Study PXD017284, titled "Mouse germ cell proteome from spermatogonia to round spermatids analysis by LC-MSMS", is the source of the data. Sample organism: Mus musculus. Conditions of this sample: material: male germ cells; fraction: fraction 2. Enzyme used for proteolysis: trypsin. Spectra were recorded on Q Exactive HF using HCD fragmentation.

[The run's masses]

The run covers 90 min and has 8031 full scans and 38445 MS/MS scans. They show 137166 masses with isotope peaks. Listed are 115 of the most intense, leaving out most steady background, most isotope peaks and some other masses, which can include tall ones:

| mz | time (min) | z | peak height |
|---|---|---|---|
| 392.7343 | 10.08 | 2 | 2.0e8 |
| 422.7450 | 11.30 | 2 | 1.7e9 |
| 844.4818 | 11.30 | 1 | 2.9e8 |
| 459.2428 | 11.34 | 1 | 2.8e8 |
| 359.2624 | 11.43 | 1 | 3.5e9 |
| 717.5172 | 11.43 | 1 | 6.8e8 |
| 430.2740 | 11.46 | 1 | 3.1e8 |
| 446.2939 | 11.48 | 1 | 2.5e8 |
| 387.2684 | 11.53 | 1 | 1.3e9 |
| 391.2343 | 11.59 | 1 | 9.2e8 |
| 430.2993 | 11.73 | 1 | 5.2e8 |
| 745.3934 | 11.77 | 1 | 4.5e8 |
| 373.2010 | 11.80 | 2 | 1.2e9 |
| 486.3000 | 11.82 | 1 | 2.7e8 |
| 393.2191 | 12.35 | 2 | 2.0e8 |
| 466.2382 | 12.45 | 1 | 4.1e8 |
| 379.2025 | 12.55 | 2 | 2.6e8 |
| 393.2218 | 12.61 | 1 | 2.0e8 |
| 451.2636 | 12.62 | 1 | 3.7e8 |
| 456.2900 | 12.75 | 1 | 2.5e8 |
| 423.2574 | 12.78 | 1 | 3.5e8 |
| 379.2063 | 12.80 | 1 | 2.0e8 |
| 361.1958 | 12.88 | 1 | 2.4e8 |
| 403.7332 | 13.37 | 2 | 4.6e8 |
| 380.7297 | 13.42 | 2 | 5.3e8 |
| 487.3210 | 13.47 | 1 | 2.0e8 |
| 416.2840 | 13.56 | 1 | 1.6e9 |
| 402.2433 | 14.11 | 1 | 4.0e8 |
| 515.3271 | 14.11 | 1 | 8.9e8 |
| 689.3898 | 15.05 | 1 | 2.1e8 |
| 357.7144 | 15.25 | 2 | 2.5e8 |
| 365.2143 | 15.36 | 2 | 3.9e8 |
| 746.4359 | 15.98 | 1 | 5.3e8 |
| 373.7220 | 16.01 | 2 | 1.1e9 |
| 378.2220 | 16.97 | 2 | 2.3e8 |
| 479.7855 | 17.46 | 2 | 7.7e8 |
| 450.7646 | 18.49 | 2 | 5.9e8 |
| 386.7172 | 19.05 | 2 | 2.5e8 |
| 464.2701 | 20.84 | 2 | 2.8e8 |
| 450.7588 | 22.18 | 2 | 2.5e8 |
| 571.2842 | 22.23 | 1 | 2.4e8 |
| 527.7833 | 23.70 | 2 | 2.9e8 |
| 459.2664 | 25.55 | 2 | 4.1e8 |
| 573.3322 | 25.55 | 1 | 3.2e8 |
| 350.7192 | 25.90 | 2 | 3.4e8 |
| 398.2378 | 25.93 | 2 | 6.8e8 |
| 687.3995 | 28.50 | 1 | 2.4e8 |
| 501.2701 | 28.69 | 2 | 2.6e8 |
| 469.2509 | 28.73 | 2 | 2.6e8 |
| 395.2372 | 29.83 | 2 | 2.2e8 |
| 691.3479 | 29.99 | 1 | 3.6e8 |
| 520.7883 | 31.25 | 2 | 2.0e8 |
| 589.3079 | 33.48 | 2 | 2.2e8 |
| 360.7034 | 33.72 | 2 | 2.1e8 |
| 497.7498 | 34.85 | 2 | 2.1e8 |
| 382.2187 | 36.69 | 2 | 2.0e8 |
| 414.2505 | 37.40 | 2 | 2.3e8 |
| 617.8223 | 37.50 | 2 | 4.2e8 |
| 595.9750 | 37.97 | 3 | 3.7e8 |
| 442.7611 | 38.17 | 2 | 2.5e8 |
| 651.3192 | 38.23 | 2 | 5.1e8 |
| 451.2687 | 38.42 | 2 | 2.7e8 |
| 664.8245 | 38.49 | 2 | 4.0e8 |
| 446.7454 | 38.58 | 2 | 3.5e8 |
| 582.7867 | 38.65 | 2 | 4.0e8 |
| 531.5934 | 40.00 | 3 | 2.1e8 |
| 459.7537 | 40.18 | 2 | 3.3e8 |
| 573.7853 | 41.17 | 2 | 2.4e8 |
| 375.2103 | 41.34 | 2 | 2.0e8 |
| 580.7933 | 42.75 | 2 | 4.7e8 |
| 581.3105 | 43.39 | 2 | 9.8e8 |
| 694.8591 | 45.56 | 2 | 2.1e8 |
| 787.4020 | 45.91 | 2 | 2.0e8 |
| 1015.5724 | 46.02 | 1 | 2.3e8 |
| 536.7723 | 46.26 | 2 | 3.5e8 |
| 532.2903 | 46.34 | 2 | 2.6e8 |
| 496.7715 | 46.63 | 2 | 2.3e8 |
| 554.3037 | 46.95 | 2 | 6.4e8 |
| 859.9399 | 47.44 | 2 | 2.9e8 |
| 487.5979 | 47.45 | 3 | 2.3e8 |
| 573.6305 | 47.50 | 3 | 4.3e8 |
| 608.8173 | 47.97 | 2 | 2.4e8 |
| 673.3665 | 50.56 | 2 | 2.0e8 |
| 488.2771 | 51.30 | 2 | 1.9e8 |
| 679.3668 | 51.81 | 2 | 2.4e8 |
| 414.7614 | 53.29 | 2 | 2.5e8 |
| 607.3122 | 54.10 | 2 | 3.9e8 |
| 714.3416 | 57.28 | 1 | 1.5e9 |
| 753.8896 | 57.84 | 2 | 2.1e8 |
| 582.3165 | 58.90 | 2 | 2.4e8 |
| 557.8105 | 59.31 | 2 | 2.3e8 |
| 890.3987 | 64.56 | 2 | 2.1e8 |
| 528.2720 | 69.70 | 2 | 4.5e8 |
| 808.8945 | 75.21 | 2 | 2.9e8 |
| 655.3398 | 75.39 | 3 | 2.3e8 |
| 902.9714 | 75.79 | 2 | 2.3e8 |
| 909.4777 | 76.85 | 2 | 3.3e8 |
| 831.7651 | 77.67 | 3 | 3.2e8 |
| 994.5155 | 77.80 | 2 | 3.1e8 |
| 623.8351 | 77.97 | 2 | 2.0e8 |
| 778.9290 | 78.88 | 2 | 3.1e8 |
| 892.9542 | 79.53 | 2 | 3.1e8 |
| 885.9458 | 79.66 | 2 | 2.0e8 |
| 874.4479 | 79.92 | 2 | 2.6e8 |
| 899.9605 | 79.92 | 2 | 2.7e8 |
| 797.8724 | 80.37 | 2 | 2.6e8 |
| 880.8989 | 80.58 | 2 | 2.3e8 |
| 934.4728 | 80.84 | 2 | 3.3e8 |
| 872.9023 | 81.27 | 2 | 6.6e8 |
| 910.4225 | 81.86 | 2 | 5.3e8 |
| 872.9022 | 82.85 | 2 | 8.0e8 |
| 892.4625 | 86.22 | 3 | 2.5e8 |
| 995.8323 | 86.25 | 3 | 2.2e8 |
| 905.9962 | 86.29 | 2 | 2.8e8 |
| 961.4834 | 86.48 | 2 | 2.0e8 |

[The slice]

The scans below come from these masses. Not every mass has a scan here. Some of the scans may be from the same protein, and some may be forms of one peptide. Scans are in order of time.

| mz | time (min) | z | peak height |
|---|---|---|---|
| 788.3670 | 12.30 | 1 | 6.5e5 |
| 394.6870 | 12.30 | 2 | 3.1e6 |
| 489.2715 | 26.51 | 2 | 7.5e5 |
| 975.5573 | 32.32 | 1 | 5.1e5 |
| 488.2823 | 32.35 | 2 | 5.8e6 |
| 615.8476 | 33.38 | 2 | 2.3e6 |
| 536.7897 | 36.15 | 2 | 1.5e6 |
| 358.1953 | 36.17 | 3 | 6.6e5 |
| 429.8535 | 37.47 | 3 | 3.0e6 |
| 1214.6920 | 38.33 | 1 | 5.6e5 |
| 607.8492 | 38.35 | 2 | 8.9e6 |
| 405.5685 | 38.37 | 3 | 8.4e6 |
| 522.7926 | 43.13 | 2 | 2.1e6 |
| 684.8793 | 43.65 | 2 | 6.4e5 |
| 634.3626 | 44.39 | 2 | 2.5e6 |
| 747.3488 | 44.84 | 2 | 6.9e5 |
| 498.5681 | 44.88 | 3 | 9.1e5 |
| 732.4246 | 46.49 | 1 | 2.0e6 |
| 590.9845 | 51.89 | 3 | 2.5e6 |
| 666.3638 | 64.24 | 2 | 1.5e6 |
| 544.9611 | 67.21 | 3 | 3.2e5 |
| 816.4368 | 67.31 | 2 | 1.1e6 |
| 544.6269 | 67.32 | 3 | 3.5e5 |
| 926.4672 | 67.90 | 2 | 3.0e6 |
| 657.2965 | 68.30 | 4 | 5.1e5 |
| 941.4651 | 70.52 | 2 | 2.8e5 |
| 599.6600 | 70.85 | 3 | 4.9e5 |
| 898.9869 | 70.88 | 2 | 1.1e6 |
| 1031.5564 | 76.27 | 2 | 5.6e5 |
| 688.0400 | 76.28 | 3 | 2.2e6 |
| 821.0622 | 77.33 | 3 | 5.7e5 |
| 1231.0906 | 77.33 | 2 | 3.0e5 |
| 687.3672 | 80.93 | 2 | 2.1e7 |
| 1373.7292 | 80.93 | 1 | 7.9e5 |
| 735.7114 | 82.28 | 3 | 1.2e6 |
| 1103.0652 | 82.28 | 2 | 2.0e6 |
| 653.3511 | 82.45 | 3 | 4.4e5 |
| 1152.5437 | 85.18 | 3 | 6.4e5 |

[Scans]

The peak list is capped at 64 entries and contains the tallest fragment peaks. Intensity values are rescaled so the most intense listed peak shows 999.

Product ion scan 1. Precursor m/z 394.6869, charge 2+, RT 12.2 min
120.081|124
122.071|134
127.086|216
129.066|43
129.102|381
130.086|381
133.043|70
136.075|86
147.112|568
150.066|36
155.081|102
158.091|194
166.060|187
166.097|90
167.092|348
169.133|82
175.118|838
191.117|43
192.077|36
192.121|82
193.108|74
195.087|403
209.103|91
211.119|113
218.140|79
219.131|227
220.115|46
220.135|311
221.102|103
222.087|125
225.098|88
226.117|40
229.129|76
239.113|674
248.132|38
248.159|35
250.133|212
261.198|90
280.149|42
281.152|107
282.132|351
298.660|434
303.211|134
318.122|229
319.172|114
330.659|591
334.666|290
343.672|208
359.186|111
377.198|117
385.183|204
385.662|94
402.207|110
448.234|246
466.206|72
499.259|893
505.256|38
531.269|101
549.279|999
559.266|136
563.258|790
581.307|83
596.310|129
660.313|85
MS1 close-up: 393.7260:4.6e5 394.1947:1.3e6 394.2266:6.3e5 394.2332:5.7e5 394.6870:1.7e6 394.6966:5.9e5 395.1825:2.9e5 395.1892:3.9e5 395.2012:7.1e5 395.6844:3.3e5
Rank 1: AGPPM[+15.9949]GSR
Reliability: very high, 98%
Ions assigned:
129.066 → b2
158.091 → y1-NH3
175.118 → y1
226.117 → b3
250.133 → y5-CH4SO²⁺
282.132 → y5²⁺
298.660 → y6-CH4SO²⁺
319.172 → y3
330.659 → y6²⁺
402.207 → y4-CH4SO
466.206 → y4
499.259 → y5-CH4SO
563.258 → y5
596.310 → y6-CH4SO
660.313 → y6

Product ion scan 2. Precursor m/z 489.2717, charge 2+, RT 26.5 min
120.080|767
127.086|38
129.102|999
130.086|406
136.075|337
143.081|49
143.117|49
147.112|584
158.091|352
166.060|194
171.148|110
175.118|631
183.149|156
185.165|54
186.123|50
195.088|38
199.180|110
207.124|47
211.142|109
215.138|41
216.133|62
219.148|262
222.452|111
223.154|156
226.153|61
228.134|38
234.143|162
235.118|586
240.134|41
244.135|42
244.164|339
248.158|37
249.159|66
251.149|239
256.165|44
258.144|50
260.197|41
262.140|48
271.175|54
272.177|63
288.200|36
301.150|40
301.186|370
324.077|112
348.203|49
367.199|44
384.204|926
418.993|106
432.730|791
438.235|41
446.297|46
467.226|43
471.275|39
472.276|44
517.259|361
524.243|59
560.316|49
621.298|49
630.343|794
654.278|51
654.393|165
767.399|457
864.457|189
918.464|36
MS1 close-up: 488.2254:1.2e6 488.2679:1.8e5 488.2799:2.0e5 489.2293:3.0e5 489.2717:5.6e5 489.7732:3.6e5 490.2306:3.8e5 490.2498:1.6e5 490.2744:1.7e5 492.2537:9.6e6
Rank 1: IPHLSEGPK
Reliability: very high, 99%
Ions assigned:
129.102 → y1-H2O
130.086 → y1-NH3
147.112 → y1
183.149 → a2
207.124 → int(PH-CO)
211.142 → b2
223.154 → int(HL-CO)
226.153 → y2-H2O
235.118 → int(PH)
244.164 → y2
251.149 → int(HL)
301.186 → y3
348.203 → b3
384.204 → y7²⁺
432.730 → y8²⁺
467.226 → int(HLSE)
517.259 → y5
621.298 → int(PHLSEG)
630.343 → y6
767.399 → y7
864.457 → y8

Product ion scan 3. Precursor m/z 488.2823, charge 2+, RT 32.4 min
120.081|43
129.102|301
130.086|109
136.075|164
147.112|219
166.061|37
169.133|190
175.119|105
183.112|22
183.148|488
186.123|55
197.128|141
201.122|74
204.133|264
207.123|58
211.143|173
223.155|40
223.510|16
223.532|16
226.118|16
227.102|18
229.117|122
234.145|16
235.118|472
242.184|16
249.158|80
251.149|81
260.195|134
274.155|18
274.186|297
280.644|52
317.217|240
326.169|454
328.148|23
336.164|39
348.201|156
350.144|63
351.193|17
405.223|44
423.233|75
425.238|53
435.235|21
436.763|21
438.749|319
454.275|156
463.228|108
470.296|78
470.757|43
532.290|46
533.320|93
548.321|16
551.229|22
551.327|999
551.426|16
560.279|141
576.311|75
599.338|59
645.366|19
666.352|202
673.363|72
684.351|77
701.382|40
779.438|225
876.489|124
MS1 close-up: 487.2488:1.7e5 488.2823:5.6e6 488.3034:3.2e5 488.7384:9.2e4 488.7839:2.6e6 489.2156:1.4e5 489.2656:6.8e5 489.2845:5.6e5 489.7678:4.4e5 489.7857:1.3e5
Rank 1: VPLDPHIGK
Reliability: very high, 99%
Ions assigned:
129.102 → y1-H2O
130.086 → y1-NH3
147.112 → y1
169.133 → a2
183.148 → int(PL-CO)
186.123 → y2-H2O
197.128 → b2
201.122 → int(LD-CO)
204.133 → y2
207.123 → int(PH-CO)
211.143 → int(PL)
223.155 → int(HI-CO)
229.117 → int(LD)
235.118 → int(PH)
251.149 → int(HI)
317.217 → y3
326.169 → int(PLD)
348.201 → int(PHI)
350.144 → int(DPH)
405.223 → int(PHIG)
425.238 → b4
438.749 → y8²⁺
454.275 → y4
463.228 → int(LDPH)
551.327 → y5
560.279 → int(PLDPH)
666.352 → y6
673.363 → int(PLDPHI)
779.438 → y7
876.489 → y8

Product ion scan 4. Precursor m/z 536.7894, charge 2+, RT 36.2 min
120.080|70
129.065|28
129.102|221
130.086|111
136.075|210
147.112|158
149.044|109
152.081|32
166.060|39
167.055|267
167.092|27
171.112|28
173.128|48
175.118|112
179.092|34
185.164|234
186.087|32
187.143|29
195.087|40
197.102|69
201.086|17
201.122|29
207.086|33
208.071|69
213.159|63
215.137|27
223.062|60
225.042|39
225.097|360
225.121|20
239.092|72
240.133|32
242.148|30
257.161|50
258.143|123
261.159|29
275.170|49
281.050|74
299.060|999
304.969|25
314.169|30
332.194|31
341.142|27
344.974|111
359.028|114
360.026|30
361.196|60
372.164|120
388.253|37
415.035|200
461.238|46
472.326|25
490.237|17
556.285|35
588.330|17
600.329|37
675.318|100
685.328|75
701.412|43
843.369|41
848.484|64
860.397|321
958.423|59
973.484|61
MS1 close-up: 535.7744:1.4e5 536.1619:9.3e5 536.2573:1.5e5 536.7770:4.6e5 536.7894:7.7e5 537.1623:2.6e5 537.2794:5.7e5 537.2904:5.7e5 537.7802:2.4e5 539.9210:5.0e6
Rank 1: SHFLAEIQK
Reliability: very high, 99%
Ions assigned:
120.080 → Imm-F
129.102 → y1-H2O
130.086 → y1-NH3
147.112 → y1
197.102 → a2
207.086 → b2-H2O
225.097 → b2
257.161 → y2-H2O
258.143 → y2-NH3
275.170 → y2
314.169 → int(LAE)
332.194 → int(FLA)
372.164 → b3
388.253 → y3
461.238 → int(FLAE)
556.285 → b5
588.330 → y5
685.328 → b6
701.412 → y6
848.484 → y7
Probable co-eluting peptide: VLGQGQEWR (2+), giving y1 175.118, b2 213.159, y2 361.196, y3 490.237, y5 675.318, y7 860.397, y8 973.484

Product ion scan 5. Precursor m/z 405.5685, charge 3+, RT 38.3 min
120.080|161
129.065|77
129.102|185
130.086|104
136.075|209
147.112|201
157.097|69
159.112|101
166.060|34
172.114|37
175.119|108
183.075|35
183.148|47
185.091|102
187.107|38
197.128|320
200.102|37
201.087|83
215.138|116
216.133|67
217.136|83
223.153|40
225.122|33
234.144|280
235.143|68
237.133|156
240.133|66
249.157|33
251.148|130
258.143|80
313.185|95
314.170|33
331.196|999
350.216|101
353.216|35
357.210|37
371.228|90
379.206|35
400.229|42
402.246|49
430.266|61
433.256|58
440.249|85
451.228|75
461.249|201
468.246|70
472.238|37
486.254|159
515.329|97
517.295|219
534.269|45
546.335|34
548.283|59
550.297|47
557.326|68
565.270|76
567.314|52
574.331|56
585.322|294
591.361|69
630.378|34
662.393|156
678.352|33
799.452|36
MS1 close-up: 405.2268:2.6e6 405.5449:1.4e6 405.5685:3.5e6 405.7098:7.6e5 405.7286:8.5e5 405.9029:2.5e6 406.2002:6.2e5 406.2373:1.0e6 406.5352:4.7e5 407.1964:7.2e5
Rank 1: KEIDVISVPSK
Reliability: very high, 99%
Ions assigned:
129.102 → y1-H2O
130.086 → y1-NH3
147.112 → y1
157.097 → y3-H2O²⁺
159.112 → int(SV-CO)
185.091 → int(PS)
187.107 → int(SV)
197.128 → int(VP)
216.133 → y2-H2O
234.144 → y2
240.133 → b2-H2O
258.143 → b2
313.185 → y3-H2O
314.170 → y3-NH3
331.196 → y3
353.216 → b3-H2O
371.228 → b3
430.266 → y4
468.246 → b4-H2O
486.254 → b4
517.295 → y5
557.326 → a5
567.314 → b5-H2O
585.322 → b5
630.378 → y6
Probable co-eluting peptide: AQSEHFINLR (3+), giving y1 175.119, b2 200.102, y3 402.246, y4 515.329, y5 662.393, y6 799.452

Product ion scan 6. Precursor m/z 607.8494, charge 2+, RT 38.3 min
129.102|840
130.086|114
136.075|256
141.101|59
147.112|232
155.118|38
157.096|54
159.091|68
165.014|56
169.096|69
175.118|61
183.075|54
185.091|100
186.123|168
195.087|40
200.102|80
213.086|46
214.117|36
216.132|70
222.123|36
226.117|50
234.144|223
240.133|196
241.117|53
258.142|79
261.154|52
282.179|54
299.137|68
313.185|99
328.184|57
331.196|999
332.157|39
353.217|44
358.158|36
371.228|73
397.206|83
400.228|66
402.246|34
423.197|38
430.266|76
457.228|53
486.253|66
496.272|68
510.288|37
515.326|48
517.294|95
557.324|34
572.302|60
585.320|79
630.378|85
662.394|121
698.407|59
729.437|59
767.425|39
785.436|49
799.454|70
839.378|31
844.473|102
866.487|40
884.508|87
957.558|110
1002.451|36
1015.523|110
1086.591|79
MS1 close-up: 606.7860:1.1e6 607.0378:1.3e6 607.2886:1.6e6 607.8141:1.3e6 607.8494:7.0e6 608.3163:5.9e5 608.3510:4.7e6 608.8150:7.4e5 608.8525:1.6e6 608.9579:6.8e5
Same neutral mass as scan 5, in a different charge state and at about the same time. The peaks in common include that scan's b4, b5, y1, y2, y3, y4, y5 and y6.
Rank 1: KEIDVISVPSK
Reliability: very high, 99%
Ions assigned:
129.102 → y1-H2O
130.086 → y1-NH3
147.112 → y1
157.096 → int(PS-CO)
185.091 → int(PS)
216.132 → y2-H2O
234.144 → y2
240.133 → b2-H2O
241.117 → b2-NH3
258.142 → b2
313.185 → y3-H2O
328.184 → int(IDV)
331.196 → y3
353.217 → b3-H2O
358.158 → int(EID)
371.228 → b3
430.266 → y4
457.228 → int(EIDV)
486.253 → b4
517.294 → y5
557.324 → a5
585.320 → b5
630.378 → y6
698.407 → b6
767.425 → b7-H2O
785.436 → b7
844.473 → y8
866.487 → b8-H2O
884.508 → b8
957.558 → y9
1086.591 → y10

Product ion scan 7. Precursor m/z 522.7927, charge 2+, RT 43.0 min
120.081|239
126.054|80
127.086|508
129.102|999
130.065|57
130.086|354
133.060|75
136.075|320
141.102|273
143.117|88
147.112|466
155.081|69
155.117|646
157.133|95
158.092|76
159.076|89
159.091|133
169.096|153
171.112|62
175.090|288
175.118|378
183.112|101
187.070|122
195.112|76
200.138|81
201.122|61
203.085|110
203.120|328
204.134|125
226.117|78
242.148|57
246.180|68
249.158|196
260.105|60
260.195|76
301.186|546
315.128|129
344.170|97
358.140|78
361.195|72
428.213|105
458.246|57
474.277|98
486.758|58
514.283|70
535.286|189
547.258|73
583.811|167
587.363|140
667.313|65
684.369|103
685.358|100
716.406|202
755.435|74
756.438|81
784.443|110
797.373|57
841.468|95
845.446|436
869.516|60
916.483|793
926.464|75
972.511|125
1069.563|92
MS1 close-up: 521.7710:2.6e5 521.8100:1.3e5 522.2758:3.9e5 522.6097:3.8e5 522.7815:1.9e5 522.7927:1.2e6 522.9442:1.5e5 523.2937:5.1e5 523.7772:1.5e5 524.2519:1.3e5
Rank 1: KAEELLWR
Reliability: very high, 99%
Ions assigned:
158.092 → y1-NH3
159.091 → Imm-W
175.118 → y1
183.112 → b2-NH3
200.138 → b2
301.186 → a3
344.170 → y2-NH3
361.195 → y2
474.277 → y3
514.283 → precursor-NH3²⁺
587.363 → y4
716.406 → y5
845.446 → y6
916.483 → y7

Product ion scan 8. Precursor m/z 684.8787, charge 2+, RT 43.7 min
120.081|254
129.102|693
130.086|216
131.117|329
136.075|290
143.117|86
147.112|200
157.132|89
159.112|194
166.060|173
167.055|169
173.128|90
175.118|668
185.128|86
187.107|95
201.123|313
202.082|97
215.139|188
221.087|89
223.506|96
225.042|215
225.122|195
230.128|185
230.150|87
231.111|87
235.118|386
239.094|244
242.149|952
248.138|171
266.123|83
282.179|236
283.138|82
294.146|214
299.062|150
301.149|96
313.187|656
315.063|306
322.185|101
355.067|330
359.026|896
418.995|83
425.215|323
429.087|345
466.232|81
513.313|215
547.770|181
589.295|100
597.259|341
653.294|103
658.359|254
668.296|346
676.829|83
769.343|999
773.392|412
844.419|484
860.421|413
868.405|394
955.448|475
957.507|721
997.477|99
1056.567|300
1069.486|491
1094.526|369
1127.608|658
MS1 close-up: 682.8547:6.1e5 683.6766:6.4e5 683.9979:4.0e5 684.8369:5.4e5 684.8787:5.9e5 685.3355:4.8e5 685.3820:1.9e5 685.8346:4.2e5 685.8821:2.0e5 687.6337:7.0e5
Rank 1: LQAVLADNQQLR
Reliability: very high, 99%
Ions assigned:
175.118 → y1
225.122 → b2-NH3
242.149 → b2
313.187 → b3
658.359 → y5
773.392 → y6
844.419 → y7
957.507 → y8
1056.567 → y9
1127.608 → y10

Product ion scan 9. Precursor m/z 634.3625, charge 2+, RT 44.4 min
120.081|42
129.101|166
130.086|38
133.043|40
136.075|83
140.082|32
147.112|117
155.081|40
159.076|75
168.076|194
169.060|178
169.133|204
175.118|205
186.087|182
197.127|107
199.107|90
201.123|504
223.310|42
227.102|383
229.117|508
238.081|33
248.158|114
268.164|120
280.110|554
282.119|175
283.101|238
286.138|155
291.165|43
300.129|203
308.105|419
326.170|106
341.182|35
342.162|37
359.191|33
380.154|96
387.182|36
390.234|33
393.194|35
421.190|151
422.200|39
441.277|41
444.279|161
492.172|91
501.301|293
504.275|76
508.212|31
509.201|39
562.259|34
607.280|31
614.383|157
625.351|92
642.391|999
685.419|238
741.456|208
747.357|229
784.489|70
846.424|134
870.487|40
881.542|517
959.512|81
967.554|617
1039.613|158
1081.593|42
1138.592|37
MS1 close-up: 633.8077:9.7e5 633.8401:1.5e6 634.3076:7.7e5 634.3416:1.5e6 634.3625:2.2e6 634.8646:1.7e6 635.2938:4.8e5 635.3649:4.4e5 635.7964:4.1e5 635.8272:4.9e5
Rank 1: VEGTPVALGPVTK
Reliability: very high, 99%
Ions assigned:
129.101 → y1-H2O
130.086 → y1-NH3
147.112 → y1
201.123 → a2
229.117 → b2
248.158 → y2
268.164 → int(PVA)
286.138 → b3
359.191 → a4
387.182 → b4
441.277 → y9²⁺
444.279 → y4
501.301 → y5
614.383 → y6
625.351 → precursor-H2O²⁺
685.419 → y7
784.489 → y8
881.542 → y9
1039.613 → y11
Probable co-eluting peptide: C[+57.0215]FIVGADNVGSK (2+), giving y3 291.165, b2 308.105, y4 390.234, b3 421.190, y5 504.275, y8 747.357, y9 846.424, y10 959.512

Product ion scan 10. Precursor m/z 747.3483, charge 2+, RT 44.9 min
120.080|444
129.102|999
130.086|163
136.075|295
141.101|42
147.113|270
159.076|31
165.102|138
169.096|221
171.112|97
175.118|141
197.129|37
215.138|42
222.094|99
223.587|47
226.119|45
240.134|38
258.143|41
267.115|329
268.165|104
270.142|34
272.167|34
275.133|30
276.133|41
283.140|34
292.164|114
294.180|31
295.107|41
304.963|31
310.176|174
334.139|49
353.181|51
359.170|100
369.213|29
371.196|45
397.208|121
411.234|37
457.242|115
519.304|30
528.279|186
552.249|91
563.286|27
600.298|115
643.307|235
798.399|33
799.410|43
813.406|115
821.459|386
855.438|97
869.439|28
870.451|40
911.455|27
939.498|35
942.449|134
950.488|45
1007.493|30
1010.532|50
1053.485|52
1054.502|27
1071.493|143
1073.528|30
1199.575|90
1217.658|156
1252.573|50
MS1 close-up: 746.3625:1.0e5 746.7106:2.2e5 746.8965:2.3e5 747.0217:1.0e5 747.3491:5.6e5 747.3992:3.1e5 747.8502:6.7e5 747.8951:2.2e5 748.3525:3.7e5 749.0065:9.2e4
Rank 1: MYKEEGLN[+0.9840]AFYK
Reliability: very high, 99%
Ions assigned:
120.080 → Imm-F
129.102 → y1-H2O
130.086 → y1-NH3
136.075 → Imm-Y
147.113 → y1
171.112 → int(GL)
240.134 → int(KE-H2O)
258.143 → int(KE)
267.115 → a2
292.164 → y2-H2O
295.107 → b2
310.176 → y2
334.139 → int(N[+0.9840]AF)
457.242 → y3
528.279 → y4
552.249 → b4
600.298 → y10²⁺
643.307 → y5
813.406 → y7
942.449 → y8
1053.485 → y9-H2O
1071.493 → y9
1199.575 → y10

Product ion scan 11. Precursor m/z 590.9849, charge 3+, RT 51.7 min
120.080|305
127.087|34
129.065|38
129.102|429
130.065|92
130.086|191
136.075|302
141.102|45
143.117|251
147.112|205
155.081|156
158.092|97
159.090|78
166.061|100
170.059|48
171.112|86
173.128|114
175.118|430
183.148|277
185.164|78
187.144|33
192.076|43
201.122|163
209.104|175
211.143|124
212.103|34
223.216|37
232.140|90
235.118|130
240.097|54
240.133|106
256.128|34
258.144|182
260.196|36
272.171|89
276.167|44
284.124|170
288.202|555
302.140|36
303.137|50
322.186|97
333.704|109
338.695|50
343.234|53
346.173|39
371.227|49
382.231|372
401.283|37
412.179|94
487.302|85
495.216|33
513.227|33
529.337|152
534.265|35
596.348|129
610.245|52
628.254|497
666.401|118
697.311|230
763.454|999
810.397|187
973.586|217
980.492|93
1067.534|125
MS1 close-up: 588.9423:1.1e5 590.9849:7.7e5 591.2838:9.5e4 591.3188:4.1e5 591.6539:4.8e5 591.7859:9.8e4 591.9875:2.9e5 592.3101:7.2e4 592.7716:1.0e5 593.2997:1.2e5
Rank 1: VAPGEQTDPIPHQLLR
Reliability: very high, 99%
Ions assigned:
143.117 → a2
158.092 → y1-NH3
171.112 → b2
175.118 → y1
284.124 → int(PGE)
288.202 → y2
333.704 → y5²⁺
382.231 → y6²⁺
401.283 → y3
412.179 → int(PGEQ)
487.302 → y8²⁺
513.227 → int(PGEQT)
628.254 → int(PGEQTD)
666.401 → y5
763.454 → y6
973.586 → y8

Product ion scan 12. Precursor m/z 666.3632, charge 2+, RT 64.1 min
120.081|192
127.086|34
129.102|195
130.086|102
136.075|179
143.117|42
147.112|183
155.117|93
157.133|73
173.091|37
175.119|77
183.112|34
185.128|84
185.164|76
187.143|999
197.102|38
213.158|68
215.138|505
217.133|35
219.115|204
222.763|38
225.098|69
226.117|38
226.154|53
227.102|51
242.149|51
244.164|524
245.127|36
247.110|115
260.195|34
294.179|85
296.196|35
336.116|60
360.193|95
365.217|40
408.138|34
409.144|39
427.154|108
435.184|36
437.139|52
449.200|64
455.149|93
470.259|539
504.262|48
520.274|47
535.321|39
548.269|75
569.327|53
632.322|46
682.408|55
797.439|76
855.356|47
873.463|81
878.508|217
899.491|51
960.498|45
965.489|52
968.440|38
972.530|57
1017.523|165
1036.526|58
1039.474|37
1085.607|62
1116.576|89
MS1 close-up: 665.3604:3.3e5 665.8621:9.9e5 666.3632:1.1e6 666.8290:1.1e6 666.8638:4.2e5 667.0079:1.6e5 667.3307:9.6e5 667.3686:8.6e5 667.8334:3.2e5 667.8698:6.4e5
Rank 1: M[+15.9949]VLVLQQLEDK
Reliability: very high, 99%
Ions assigned:
129.102 → y1-H2O
130.086 → y1-NH3
147.112 → y1
183.112 → b2-CH4SO
219.115 → a2
247.110 → b2
296.196 → b3-CH4SO
360.193 → b3
504.262 → y4
632.322 → y5
873.463 → y7
972.530 → y8
1085.607 → y9
Probable co-eluting peptide: DDSHPFVGLAFK (2+), giving y2 294.179, y3 365.217, b4 455.149, y5 535.321, b8 855.356, y8 878.508, b9 968.440, b10 1039.474

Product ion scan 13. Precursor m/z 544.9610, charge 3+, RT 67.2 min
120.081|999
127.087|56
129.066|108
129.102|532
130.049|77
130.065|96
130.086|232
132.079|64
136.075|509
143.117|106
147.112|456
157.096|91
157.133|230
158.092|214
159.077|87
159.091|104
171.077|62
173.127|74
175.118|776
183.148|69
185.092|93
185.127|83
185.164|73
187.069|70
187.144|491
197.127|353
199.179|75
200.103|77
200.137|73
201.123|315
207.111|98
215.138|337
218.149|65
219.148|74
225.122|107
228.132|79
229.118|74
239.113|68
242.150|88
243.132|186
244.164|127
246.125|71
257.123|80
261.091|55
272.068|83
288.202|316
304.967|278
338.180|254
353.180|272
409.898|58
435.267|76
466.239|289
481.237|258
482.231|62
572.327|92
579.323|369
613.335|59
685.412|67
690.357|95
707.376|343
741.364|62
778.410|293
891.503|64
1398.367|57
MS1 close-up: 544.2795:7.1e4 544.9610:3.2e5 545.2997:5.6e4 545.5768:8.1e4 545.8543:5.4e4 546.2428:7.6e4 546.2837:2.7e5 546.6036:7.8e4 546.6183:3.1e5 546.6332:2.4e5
Rank 1: ELQQLELAQIQYR picked at isotope +1
Reliability: very high, 99%
Ions assigned:
136.075 → Imm-Y
158.092 → y1-NH3
175.118 → y1
215.138 → a2
225.122 → b2-H2O
243.132 → b2
338.180 → y2
353.180 → b3-H2O
466.239 → y3
481.237 → b4-H2O
579.323 → y4
690.357 → y5-NH3
707.376 → y5
741.364 → b6
778.410 → y6
891.503 → y7

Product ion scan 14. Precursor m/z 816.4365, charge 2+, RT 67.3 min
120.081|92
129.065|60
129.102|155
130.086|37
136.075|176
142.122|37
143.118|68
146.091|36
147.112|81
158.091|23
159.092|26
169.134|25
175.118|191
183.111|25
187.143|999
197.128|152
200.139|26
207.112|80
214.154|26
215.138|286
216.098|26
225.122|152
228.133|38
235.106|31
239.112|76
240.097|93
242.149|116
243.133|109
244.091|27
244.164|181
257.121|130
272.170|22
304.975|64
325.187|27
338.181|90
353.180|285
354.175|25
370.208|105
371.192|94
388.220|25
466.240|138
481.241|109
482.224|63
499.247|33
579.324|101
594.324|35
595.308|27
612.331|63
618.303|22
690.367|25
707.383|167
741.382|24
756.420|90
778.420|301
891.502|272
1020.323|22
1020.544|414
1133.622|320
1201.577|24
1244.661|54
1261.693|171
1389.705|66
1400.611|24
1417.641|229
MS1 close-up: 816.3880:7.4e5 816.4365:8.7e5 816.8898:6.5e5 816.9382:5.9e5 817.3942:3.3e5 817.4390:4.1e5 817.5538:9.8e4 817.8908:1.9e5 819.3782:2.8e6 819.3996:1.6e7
Rank 1: ELQQLELAQIQYR
Reliability: very high, 99%
Ions assigned:
136.075 → Imm-Y
158.091 → y1-NH3
175.118 → y1
214.154 → int(LQ-CO)
215.138 → a2
225.122 → b2-H2O
242.149 → int(LQ)
243.133 → b2
257.121 → int(QQ)
338.181 → y2
353.180 → b3-H2O
370.208 → int(LQQ)
371.192 → b3
466.240 → y3
481.241 → b4-H2O
482.224 → b4-NH3
499.247 → b4
579.324 → y4
594.324 → b5-H2O
595.308 → b5-NH3
612.331 → b5
707.383 → y5
741.382 → b6
778.420 → y6
891.502 → y7
1020.544 → y8
1133.622 → y9
1244.661 → y10-NH3
1261.693 → y10

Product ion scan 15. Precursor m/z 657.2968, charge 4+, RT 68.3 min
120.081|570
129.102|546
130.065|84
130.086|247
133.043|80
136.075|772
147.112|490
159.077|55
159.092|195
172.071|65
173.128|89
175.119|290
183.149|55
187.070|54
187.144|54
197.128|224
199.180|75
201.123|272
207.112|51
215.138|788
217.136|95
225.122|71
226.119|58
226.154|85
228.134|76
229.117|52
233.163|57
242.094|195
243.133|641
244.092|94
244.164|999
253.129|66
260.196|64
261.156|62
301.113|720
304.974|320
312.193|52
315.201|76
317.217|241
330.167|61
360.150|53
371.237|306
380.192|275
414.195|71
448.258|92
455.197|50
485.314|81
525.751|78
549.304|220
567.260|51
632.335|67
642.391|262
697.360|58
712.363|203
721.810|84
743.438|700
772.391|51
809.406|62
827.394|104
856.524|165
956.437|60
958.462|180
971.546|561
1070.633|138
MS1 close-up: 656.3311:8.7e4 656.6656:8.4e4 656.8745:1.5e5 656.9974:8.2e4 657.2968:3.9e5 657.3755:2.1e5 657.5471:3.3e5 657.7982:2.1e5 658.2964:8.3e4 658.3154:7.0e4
Rank 1: LEHFGISEHTMC[+57.0215]LNEDYTMGLK picked at isotope +1
Reliability: very high, 98%
Ions assigned:
120.081 → Imm-F
129.102 → y1-H2O
130.086 → y1-NH3
133.043 → Imm-C(cam)
136.075 → Imm-Y
147.112 → y1
215.138 → a2
225.122 → b2-H2O
243.133 → b2
260.196 → y2
317.217 → y3
330.167 → int(ISE)
380.192 → b3
414.195 → y7²⁺
448.258 → y4
525.751 → b9²⁺
549.304 → y5
697.360 → b6
712.363 → y6
721.810 → b12²⁺
827.394 → y7
956.437 → y8

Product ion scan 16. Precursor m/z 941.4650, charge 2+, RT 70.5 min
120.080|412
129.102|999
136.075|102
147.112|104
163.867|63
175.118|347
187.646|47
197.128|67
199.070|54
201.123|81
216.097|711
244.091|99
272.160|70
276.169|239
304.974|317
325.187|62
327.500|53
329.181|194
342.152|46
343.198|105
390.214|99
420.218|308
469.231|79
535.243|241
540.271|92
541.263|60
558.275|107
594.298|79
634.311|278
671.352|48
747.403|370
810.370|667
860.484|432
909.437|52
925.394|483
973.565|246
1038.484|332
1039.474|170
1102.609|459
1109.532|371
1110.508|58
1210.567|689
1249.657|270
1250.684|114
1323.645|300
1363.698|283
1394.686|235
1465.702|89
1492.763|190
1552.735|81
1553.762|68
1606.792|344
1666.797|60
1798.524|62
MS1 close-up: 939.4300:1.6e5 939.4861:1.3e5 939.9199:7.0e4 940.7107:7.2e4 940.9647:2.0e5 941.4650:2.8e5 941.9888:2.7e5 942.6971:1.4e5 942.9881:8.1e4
Rank 1: FQNENFEIIIVDTSGR
Reliability: very high, 99%
Ions assigned:
120.080 → Imm-F
175.118 → y1
420.218 → y4
535.243 → y5
634.311 → y6
747.403 → y7
860.484 → y8
973.565 → y9
1102.609 → y10
1249.657 → y11
1363.698 → y12
1492.763 → y13
1606.792 → y14

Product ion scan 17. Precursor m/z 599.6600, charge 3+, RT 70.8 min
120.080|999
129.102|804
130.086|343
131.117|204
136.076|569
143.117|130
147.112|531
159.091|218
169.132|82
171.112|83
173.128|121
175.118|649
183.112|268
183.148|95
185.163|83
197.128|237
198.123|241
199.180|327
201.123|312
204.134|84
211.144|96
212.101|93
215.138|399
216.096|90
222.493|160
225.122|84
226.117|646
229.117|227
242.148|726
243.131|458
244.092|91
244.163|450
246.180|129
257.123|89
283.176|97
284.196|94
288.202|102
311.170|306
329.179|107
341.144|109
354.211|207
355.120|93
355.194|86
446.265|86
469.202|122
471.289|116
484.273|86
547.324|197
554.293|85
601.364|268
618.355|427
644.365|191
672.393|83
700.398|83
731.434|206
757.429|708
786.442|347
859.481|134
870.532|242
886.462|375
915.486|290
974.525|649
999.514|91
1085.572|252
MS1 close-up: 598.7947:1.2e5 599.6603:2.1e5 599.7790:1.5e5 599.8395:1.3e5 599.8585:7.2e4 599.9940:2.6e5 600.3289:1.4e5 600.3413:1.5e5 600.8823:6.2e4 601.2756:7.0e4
Rank 1: LQLEVSQLEGSLQQPK
Reliability: high, 90%
Ions assigned:
129.102 → y1-H2O
130.086 → y1-NH3
147.112 → y1
225.122 → b2-NH3
242.148 → b2
244.163 → y2
311.170 → int(SQL-H2O)
329.179 → int(SQL)
354.211 → y3-H2O
355.194 → y3-NH3
484.273 → b4
700.398 → y6
757.429 → y7
886.462 → y8

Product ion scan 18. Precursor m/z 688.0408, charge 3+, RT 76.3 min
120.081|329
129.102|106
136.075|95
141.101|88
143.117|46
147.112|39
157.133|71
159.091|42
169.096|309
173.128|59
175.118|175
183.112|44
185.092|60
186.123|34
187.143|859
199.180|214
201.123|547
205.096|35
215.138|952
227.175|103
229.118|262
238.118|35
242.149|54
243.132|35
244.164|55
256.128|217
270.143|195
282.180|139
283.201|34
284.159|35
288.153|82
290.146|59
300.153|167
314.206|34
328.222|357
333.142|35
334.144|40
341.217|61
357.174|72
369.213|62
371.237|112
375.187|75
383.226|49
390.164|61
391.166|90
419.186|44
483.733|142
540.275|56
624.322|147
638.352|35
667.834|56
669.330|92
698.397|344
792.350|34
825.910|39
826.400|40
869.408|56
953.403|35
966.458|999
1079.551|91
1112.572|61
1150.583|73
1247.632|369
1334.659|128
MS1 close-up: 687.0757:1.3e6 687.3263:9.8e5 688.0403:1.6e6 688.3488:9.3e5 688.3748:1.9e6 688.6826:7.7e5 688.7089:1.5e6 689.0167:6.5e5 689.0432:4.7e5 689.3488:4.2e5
Rank 1: TLLISSLSPALPAEHLEDR
Reliability: very high, 99%
Ions assigned:
141.101 → int(PA-CO)
169.096 → int(PA)
173.128 → int(IS-CO)
175.118 → y1
183.112 → int(IS-H2O)
185.092 → int(SP)
187.143 → a2
199.180 → int(LL-CO)
201.123 → int(IS)
215.138 → b2
227.175 → int(LL)
238.118 → int(SPA-H2O)
243.132 → int(LE)
256.128 → int(SPA)
270.143 → int(ISS-H2O)
282.180 → int(PAL)
288.153 → int(ISS)
290.146 → y2
314.206 → int(LIS)
328.222 → b3
369.213 → int(LSPA)
375.187 → int(SSLS)
419.186 → y3
483.733 → y8²⁺
540.275 → y9²⁺
624.322 → y11²⁺
667.834 → y12²⁺
669.330 → y5
869.408 → y7
966.458 → y8
1079.551 → y9
1150.583 → y10
1247.632 → y11
1334.659 → y12

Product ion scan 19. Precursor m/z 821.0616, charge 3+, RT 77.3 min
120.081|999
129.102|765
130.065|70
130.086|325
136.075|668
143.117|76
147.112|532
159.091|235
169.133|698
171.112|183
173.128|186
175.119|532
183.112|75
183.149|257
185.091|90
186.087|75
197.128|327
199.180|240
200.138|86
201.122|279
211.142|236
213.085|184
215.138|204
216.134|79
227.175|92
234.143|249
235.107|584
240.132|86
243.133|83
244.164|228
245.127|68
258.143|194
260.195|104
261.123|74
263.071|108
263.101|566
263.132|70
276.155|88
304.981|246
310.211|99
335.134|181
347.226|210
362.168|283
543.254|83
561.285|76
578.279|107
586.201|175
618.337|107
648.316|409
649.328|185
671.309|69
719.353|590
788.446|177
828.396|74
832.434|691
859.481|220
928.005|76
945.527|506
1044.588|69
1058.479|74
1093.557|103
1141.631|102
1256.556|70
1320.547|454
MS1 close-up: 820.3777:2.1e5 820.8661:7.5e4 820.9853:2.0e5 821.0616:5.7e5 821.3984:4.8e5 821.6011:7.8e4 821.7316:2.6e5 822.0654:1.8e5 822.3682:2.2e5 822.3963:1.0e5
Rank 1: IPFYGSYTEM[+15.9949]DPVIIASEGVEK
Reliability: very high, 99%
Ions assigned:
120.081 → Imm-F
129.102 → y1-H2O
130.086 → y1-NH3
136.075 → Imm-Y
147.112 → y1
169.133 → int(PV-CO)
183.149 → a2
185.091 → int(DP-CO)
197.128 → int(PV)
199.180 → int(II-CO)
211.142 → b2
213.085 → int(DP)
227.175 → int(II)
245.127 → int(PF)
258.143 → y2-H2O
263.071 → int(M[+15.9949]D)
276.155 → y2
310.211 → int(PVI)
561.285 → y5
648.316 → y6
719.353 → y7
828.396 → b7
832.434 → y8
945.527 → y9
1044.588 → y10
1058.479 → b9
1141.631 → y11
1320.547 → b11

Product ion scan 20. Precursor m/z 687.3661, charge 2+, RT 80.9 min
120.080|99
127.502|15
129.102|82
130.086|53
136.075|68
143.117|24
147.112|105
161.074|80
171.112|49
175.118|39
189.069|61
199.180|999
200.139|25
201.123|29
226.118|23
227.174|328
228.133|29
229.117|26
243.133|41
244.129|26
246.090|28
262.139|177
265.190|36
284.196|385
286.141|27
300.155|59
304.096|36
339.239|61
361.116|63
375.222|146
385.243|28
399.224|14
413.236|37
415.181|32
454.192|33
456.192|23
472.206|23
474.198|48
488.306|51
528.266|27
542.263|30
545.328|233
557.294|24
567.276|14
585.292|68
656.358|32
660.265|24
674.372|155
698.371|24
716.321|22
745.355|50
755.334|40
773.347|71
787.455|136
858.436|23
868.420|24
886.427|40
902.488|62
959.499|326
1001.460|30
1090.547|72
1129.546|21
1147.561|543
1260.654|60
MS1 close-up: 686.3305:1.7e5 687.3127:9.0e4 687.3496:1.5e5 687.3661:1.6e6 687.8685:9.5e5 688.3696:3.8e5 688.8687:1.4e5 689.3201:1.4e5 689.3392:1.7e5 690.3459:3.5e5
Rank 1: LLGMGDIEGLIDK
Reliability: very high, 99%
Ions assigned:
129.102 → y1-H2O
130.086 → y1-NH3
143.117 → int(LG-CO)
147.112 → y1
161.074 → int(GM-CO)
171.112 → int(LG)
189.069 → int(GM)
199.180 → a2
201.123 → int(DI-CO)
227.174 → b2
229.117 → int(DI)
243.133 → int(IE)
244.129 → y2-H2O
246.090 → int(GMG)
262.139 → y2
284.196 → b3
286.141 → int(GDI)
300.155 → int(IEG)
304.096 → int(MGD)
361.116 → int(GMGD)
375.222 → y3
399.224 → int(GLID)
413.236 → int(IEGL)
415.181 → int(GDIE)
488.306 → y4
545.328 → y5
656.358 → y6-H2O
674.372 → y6
787.455 → y7
858.436 → a9
868.420 → b9-H2O
886.427 → b9
902.488 → y8
959.499 → y9
1090.547 → y10
1129.546 → y11-H2O
1147.561 → y11
1260.654 → y12

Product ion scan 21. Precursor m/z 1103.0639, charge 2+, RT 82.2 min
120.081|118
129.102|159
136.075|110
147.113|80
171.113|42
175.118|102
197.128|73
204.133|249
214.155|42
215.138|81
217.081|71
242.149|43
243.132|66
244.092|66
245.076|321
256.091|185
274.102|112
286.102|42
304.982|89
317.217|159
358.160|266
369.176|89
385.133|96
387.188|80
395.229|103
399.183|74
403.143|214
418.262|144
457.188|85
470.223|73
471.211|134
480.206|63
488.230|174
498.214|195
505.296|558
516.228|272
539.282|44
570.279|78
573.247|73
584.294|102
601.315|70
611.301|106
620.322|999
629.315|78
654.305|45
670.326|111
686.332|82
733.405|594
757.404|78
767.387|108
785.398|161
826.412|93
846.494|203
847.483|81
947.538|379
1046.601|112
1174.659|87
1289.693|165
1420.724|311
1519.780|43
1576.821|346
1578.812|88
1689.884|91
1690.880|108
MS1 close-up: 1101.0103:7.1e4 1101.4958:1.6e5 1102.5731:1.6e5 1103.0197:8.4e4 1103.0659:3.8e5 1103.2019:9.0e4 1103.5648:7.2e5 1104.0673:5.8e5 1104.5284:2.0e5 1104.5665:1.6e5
Rank 1: GTDELLGVMDQVTIIN[+0.9840]STLGK
Reliability: very high, 99%
Ions assigned:
129.102 → y1-H2O
147.113 → y1
171.113 → int(LG)
197.128 → int(TI-H2O)
204.133 → y2
215.138 → int(TI)
217.081 → int(TD)
243.132 → int(EL)
244.092 → int(DQ)
245.076 → int(DE)
256.091 → b3-H2O
274.102 → b3
317.217 → y3
358.160 → int(DEL)
385.133 → b4-H2O
403.143 → b4
418.262 → y4
488.230 → a5
498.214 → b5-H2O
505.296 → y5
516.228 → b5
601.315 → a6
611.301 → b6-H2O
620.322 → y6
629.315 → b6
686.332 → b7
733.405 → y7
757.404 → a8
767.387 → b8-H2O
785.398 → b8
846.494 → y8
947.538 → y9
1046.601 → y10
1174.659 → y11
1289.693 → y12
1420.724 → y13
1519.780 → y14
1576.821 → y15
1689.884 → y16
1690.880 → y16 isotope

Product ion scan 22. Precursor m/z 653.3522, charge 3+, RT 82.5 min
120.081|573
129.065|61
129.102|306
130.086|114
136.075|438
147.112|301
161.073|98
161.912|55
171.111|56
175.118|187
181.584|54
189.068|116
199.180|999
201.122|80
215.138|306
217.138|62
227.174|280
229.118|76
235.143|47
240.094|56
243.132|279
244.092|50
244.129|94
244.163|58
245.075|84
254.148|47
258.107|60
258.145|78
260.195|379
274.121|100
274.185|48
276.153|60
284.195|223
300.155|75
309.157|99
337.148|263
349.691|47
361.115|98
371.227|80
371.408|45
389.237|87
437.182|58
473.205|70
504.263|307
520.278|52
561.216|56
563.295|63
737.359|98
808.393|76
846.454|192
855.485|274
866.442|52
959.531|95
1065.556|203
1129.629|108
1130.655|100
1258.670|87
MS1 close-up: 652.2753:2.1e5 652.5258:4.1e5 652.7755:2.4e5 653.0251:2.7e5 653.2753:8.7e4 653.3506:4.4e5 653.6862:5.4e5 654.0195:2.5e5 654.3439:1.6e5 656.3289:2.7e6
Compared with scan 20, this peptide measures about 584.32 Da heavier. Recurring here: that scan's b2, b3 and y1. Moved by the same mass: that scan's y2 to 846.454 (y7 here), y3 to 959.531 (y8 here), y5 to 1129.629 (y10 here), y6 to 1258.670 (y11 here).
Rank 1: LLGMGDIEGLIDKVN[+0.9840]ELK
Reliability: very high, 99%
Ions assigned:
129.102 → y1-H2O
130.086 → y1-NH3
147.112 → y1
199.180 → a2
227.174 → b2
260.195 → y2
284.195 → b3
300.155 → int(IEG)
361.115 → int(GMGD)
371.227 → y3-H2O
389.237 → y3
504.263 → y4
846.454 → y7
866.442 → y16²⁺
959.531 → y8
1129.629 → y10
1258.670 → y11

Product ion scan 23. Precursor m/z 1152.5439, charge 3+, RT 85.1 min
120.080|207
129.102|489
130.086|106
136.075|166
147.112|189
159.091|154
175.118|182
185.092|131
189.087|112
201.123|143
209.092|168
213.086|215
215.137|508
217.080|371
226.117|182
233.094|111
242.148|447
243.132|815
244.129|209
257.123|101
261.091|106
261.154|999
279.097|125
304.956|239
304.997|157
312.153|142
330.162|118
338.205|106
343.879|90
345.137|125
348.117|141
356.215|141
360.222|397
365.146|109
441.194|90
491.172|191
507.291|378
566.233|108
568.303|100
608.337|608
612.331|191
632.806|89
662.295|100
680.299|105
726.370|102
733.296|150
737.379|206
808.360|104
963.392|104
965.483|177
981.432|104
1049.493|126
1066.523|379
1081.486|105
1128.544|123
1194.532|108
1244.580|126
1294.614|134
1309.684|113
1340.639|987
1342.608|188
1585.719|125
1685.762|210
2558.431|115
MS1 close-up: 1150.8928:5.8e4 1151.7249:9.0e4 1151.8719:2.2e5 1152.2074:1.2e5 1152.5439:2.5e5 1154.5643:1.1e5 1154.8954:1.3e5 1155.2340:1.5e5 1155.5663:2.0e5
Rank 1: EIIQQGPNWLELSEMTDQPDYDLETFVNK picked at isotope +3
Reliability: high, 85%
Close rivals: something else (very low, 15%)
Ions assigned:
120.080 → Imm-F
129.102 → y1-H2O
130.086 → y1-NH3
136.075 → Imm-Y
147.112 → y1
159.091 → Imm-W
185.092 → int(PD-CO)
189.087 → int(SE-CO)
201.123 → int(LS)
213.086 → int(PD)
215.137 → a2
217.080 → int(SE)
226.117 → int(QP)
233.094 → int(MT)
242.148 → int(IQ)
243.132 → b2
244.129 → y2-NH3
257.123 → int(QQ)
261.154 → y2
279.097 → int(DY)
312.153 → int(ELS-H2O)
330.162 → int(ELS)
338.205 → b3-H2O
345.137 → int(TDQ)
348.117 → int(SEM)
356.215 → b3
360.222 → y3
491.172 → int(PDYD)
507.291 → y4
608.337 → y5
612.331 → b5
662.295 → y11-NH3²⁺
733.296 → int(PDYDLE)
737.379 → y6
965.483 → y8
1049.493 → b9-NH3
1066.523 → b9
1128.544 → y9
1340.639 → y11

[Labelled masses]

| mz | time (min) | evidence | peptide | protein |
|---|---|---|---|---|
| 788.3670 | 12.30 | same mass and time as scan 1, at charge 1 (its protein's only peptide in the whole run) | AGPPM[+15.9949]GSR | Eif4h (rests on one peptide) |
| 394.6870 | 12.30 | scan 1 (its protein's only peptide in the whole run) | AGPPM[+15.9949]GSR | Eif4h (rests on one peptide) |
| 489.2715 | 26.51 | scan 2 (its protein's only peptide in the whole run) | IPHLSEGPK | Acbd5 (rests on one peptide) |
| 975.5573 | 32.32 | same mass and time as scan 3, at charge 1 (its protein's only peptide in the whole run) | VPLDPHIGK | Nubp1 (rests on one peptide) |
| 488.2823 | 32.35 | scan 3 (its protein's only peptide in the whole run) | VPLDPHIGK | Nubp1 (rests on one peptide) |
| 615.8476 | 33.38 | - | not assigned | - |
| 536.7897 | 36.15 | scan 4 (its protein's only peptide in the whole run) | SHFLAEIQK | Dmac2 (rests on one peptide) |
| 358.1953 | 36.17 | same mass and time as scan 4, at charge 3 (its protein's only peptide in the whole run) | SHFLAEIQK | Dmac2 (rests on one peptide) |
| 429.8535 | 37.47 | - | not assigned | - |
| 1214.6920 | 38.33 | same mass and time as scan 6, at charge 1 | KEIDVISVPSK | Kif2c |
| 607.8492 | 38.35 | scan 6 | KEIDVISVPSK | Kif2c |
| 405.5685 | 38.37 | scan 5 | KEIDVISVPSK | Kif2c |
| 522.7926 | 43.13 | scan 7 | KAEELLWR | Smg5 |
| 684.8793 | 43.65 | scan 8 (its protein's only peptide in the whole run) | LQAVLADNQQLR | Atf6b (rests on one peptide) |
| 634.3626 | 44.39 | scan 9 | VEGTPVALGPVTK | Taf4b |
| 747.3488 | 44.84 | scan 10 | MYKEEGLN[+0.9840]AFYK | Slc25a3 |
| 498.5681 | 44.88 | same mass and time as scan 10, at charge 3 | MYKEEGLN[+0.9840]AFYK | Slc25a3 |
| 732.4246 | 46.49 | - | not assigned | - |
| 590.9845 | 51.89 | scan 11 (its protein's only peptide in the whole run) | VAPGEQTDPIPHQLLR | Mcm8 (rests on one peptide) |
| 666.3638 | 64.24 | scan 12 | M[+15.9949]VLVLQQLEDK | Gstt2 |
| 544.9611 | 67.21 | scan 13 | ELQQLELAQIQYR picked at isotope +1 | Taf4b |
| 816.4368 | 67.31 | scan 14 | ELQQLELAQIQYR | Taf4b |
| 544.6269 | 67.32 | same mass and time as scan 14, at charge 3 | ELQQLELAQIQYR | Taf4b |
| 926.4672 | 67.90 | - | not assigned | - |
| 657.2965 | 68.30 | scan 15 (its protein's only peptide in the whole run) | LEHFGISEHTMC[+57.0215]LNEDYTMGLK picked at isotope +1 | Ska3 (rests on one peptide) |
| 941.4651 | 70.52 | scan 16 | FQNENFEIIIVDTSGR | a variant or close relative of Srp54 |
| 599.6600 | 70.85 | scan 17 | LQLEVSQLEGSLQQPK | Smg5 |
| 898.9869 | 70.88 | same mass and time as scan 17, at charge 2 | LQLEVSQLEGSLQQPK | Smg5 |
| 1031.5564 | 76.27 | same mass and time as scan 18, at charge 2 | TLLISSLSPALPAEHLEDR | Rbm15b |
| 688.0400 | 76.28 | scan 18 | TLLISSLSPALPAEHLEDR | Rbm15b |
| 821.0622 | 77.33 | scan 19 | IPFYGSYTEM[+15.9949]DPVIIASEGVEK | Srp54 |
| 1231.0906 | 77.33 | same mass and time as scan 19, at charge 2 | IPFYGSYTEM[+15.9949]DPVIIASEGVEK | Srp54 |
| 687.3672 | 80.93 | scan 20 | LLGMGDIEGLIDK | Srp54 |
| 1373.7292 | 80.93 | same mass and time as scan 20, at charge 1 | LLGMGDIEGLIDK | Srp54 |
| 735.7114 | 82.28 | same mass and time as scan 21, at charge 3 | GTDELLGVMDQVTIIN[+0.9840]STLGK | Gcat |
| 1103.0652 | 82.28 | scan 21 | GTDELLGVMDQVTIIN[+0.9840]STLGK | Gcat |
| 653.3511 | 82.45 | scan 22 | LLGMGDIEGLIDKVN[+0.9840]ELK | Srp54 |
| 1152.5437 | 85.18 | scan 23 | EIIQQGPNWLELSEMTDQPDYDLETFVNK picked at isotope +3 | Kif2c |

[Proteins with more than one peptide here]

- Scans 5, 6 and 23: 2 peptides of Kinesin-like protein KIF2C (Kif2c, Q922S8). These scans cover residues 272-282 and 647-675 of its 721 residues.
- Scans 7 and 17: 2 peptides of Nonsense-mediated mRNA decay factor SMG5 (Smg5, Q6ZPY2). These scans cover residues 77-84 and 834-849 of its 1017 residues.
- Scans 9, 13 and 14: 2 peptides of Transcription initiation factor TFIID subunit 4B (Taf4b, G5E8Z2). These scans cover residues 35-47 and 761-773 of its 850 residues.
- Scans 16, 19, 20 and 22: 4 peptides of Signal recognition particle subunit SRP54 (Srp54, P14576) or of its close relatives.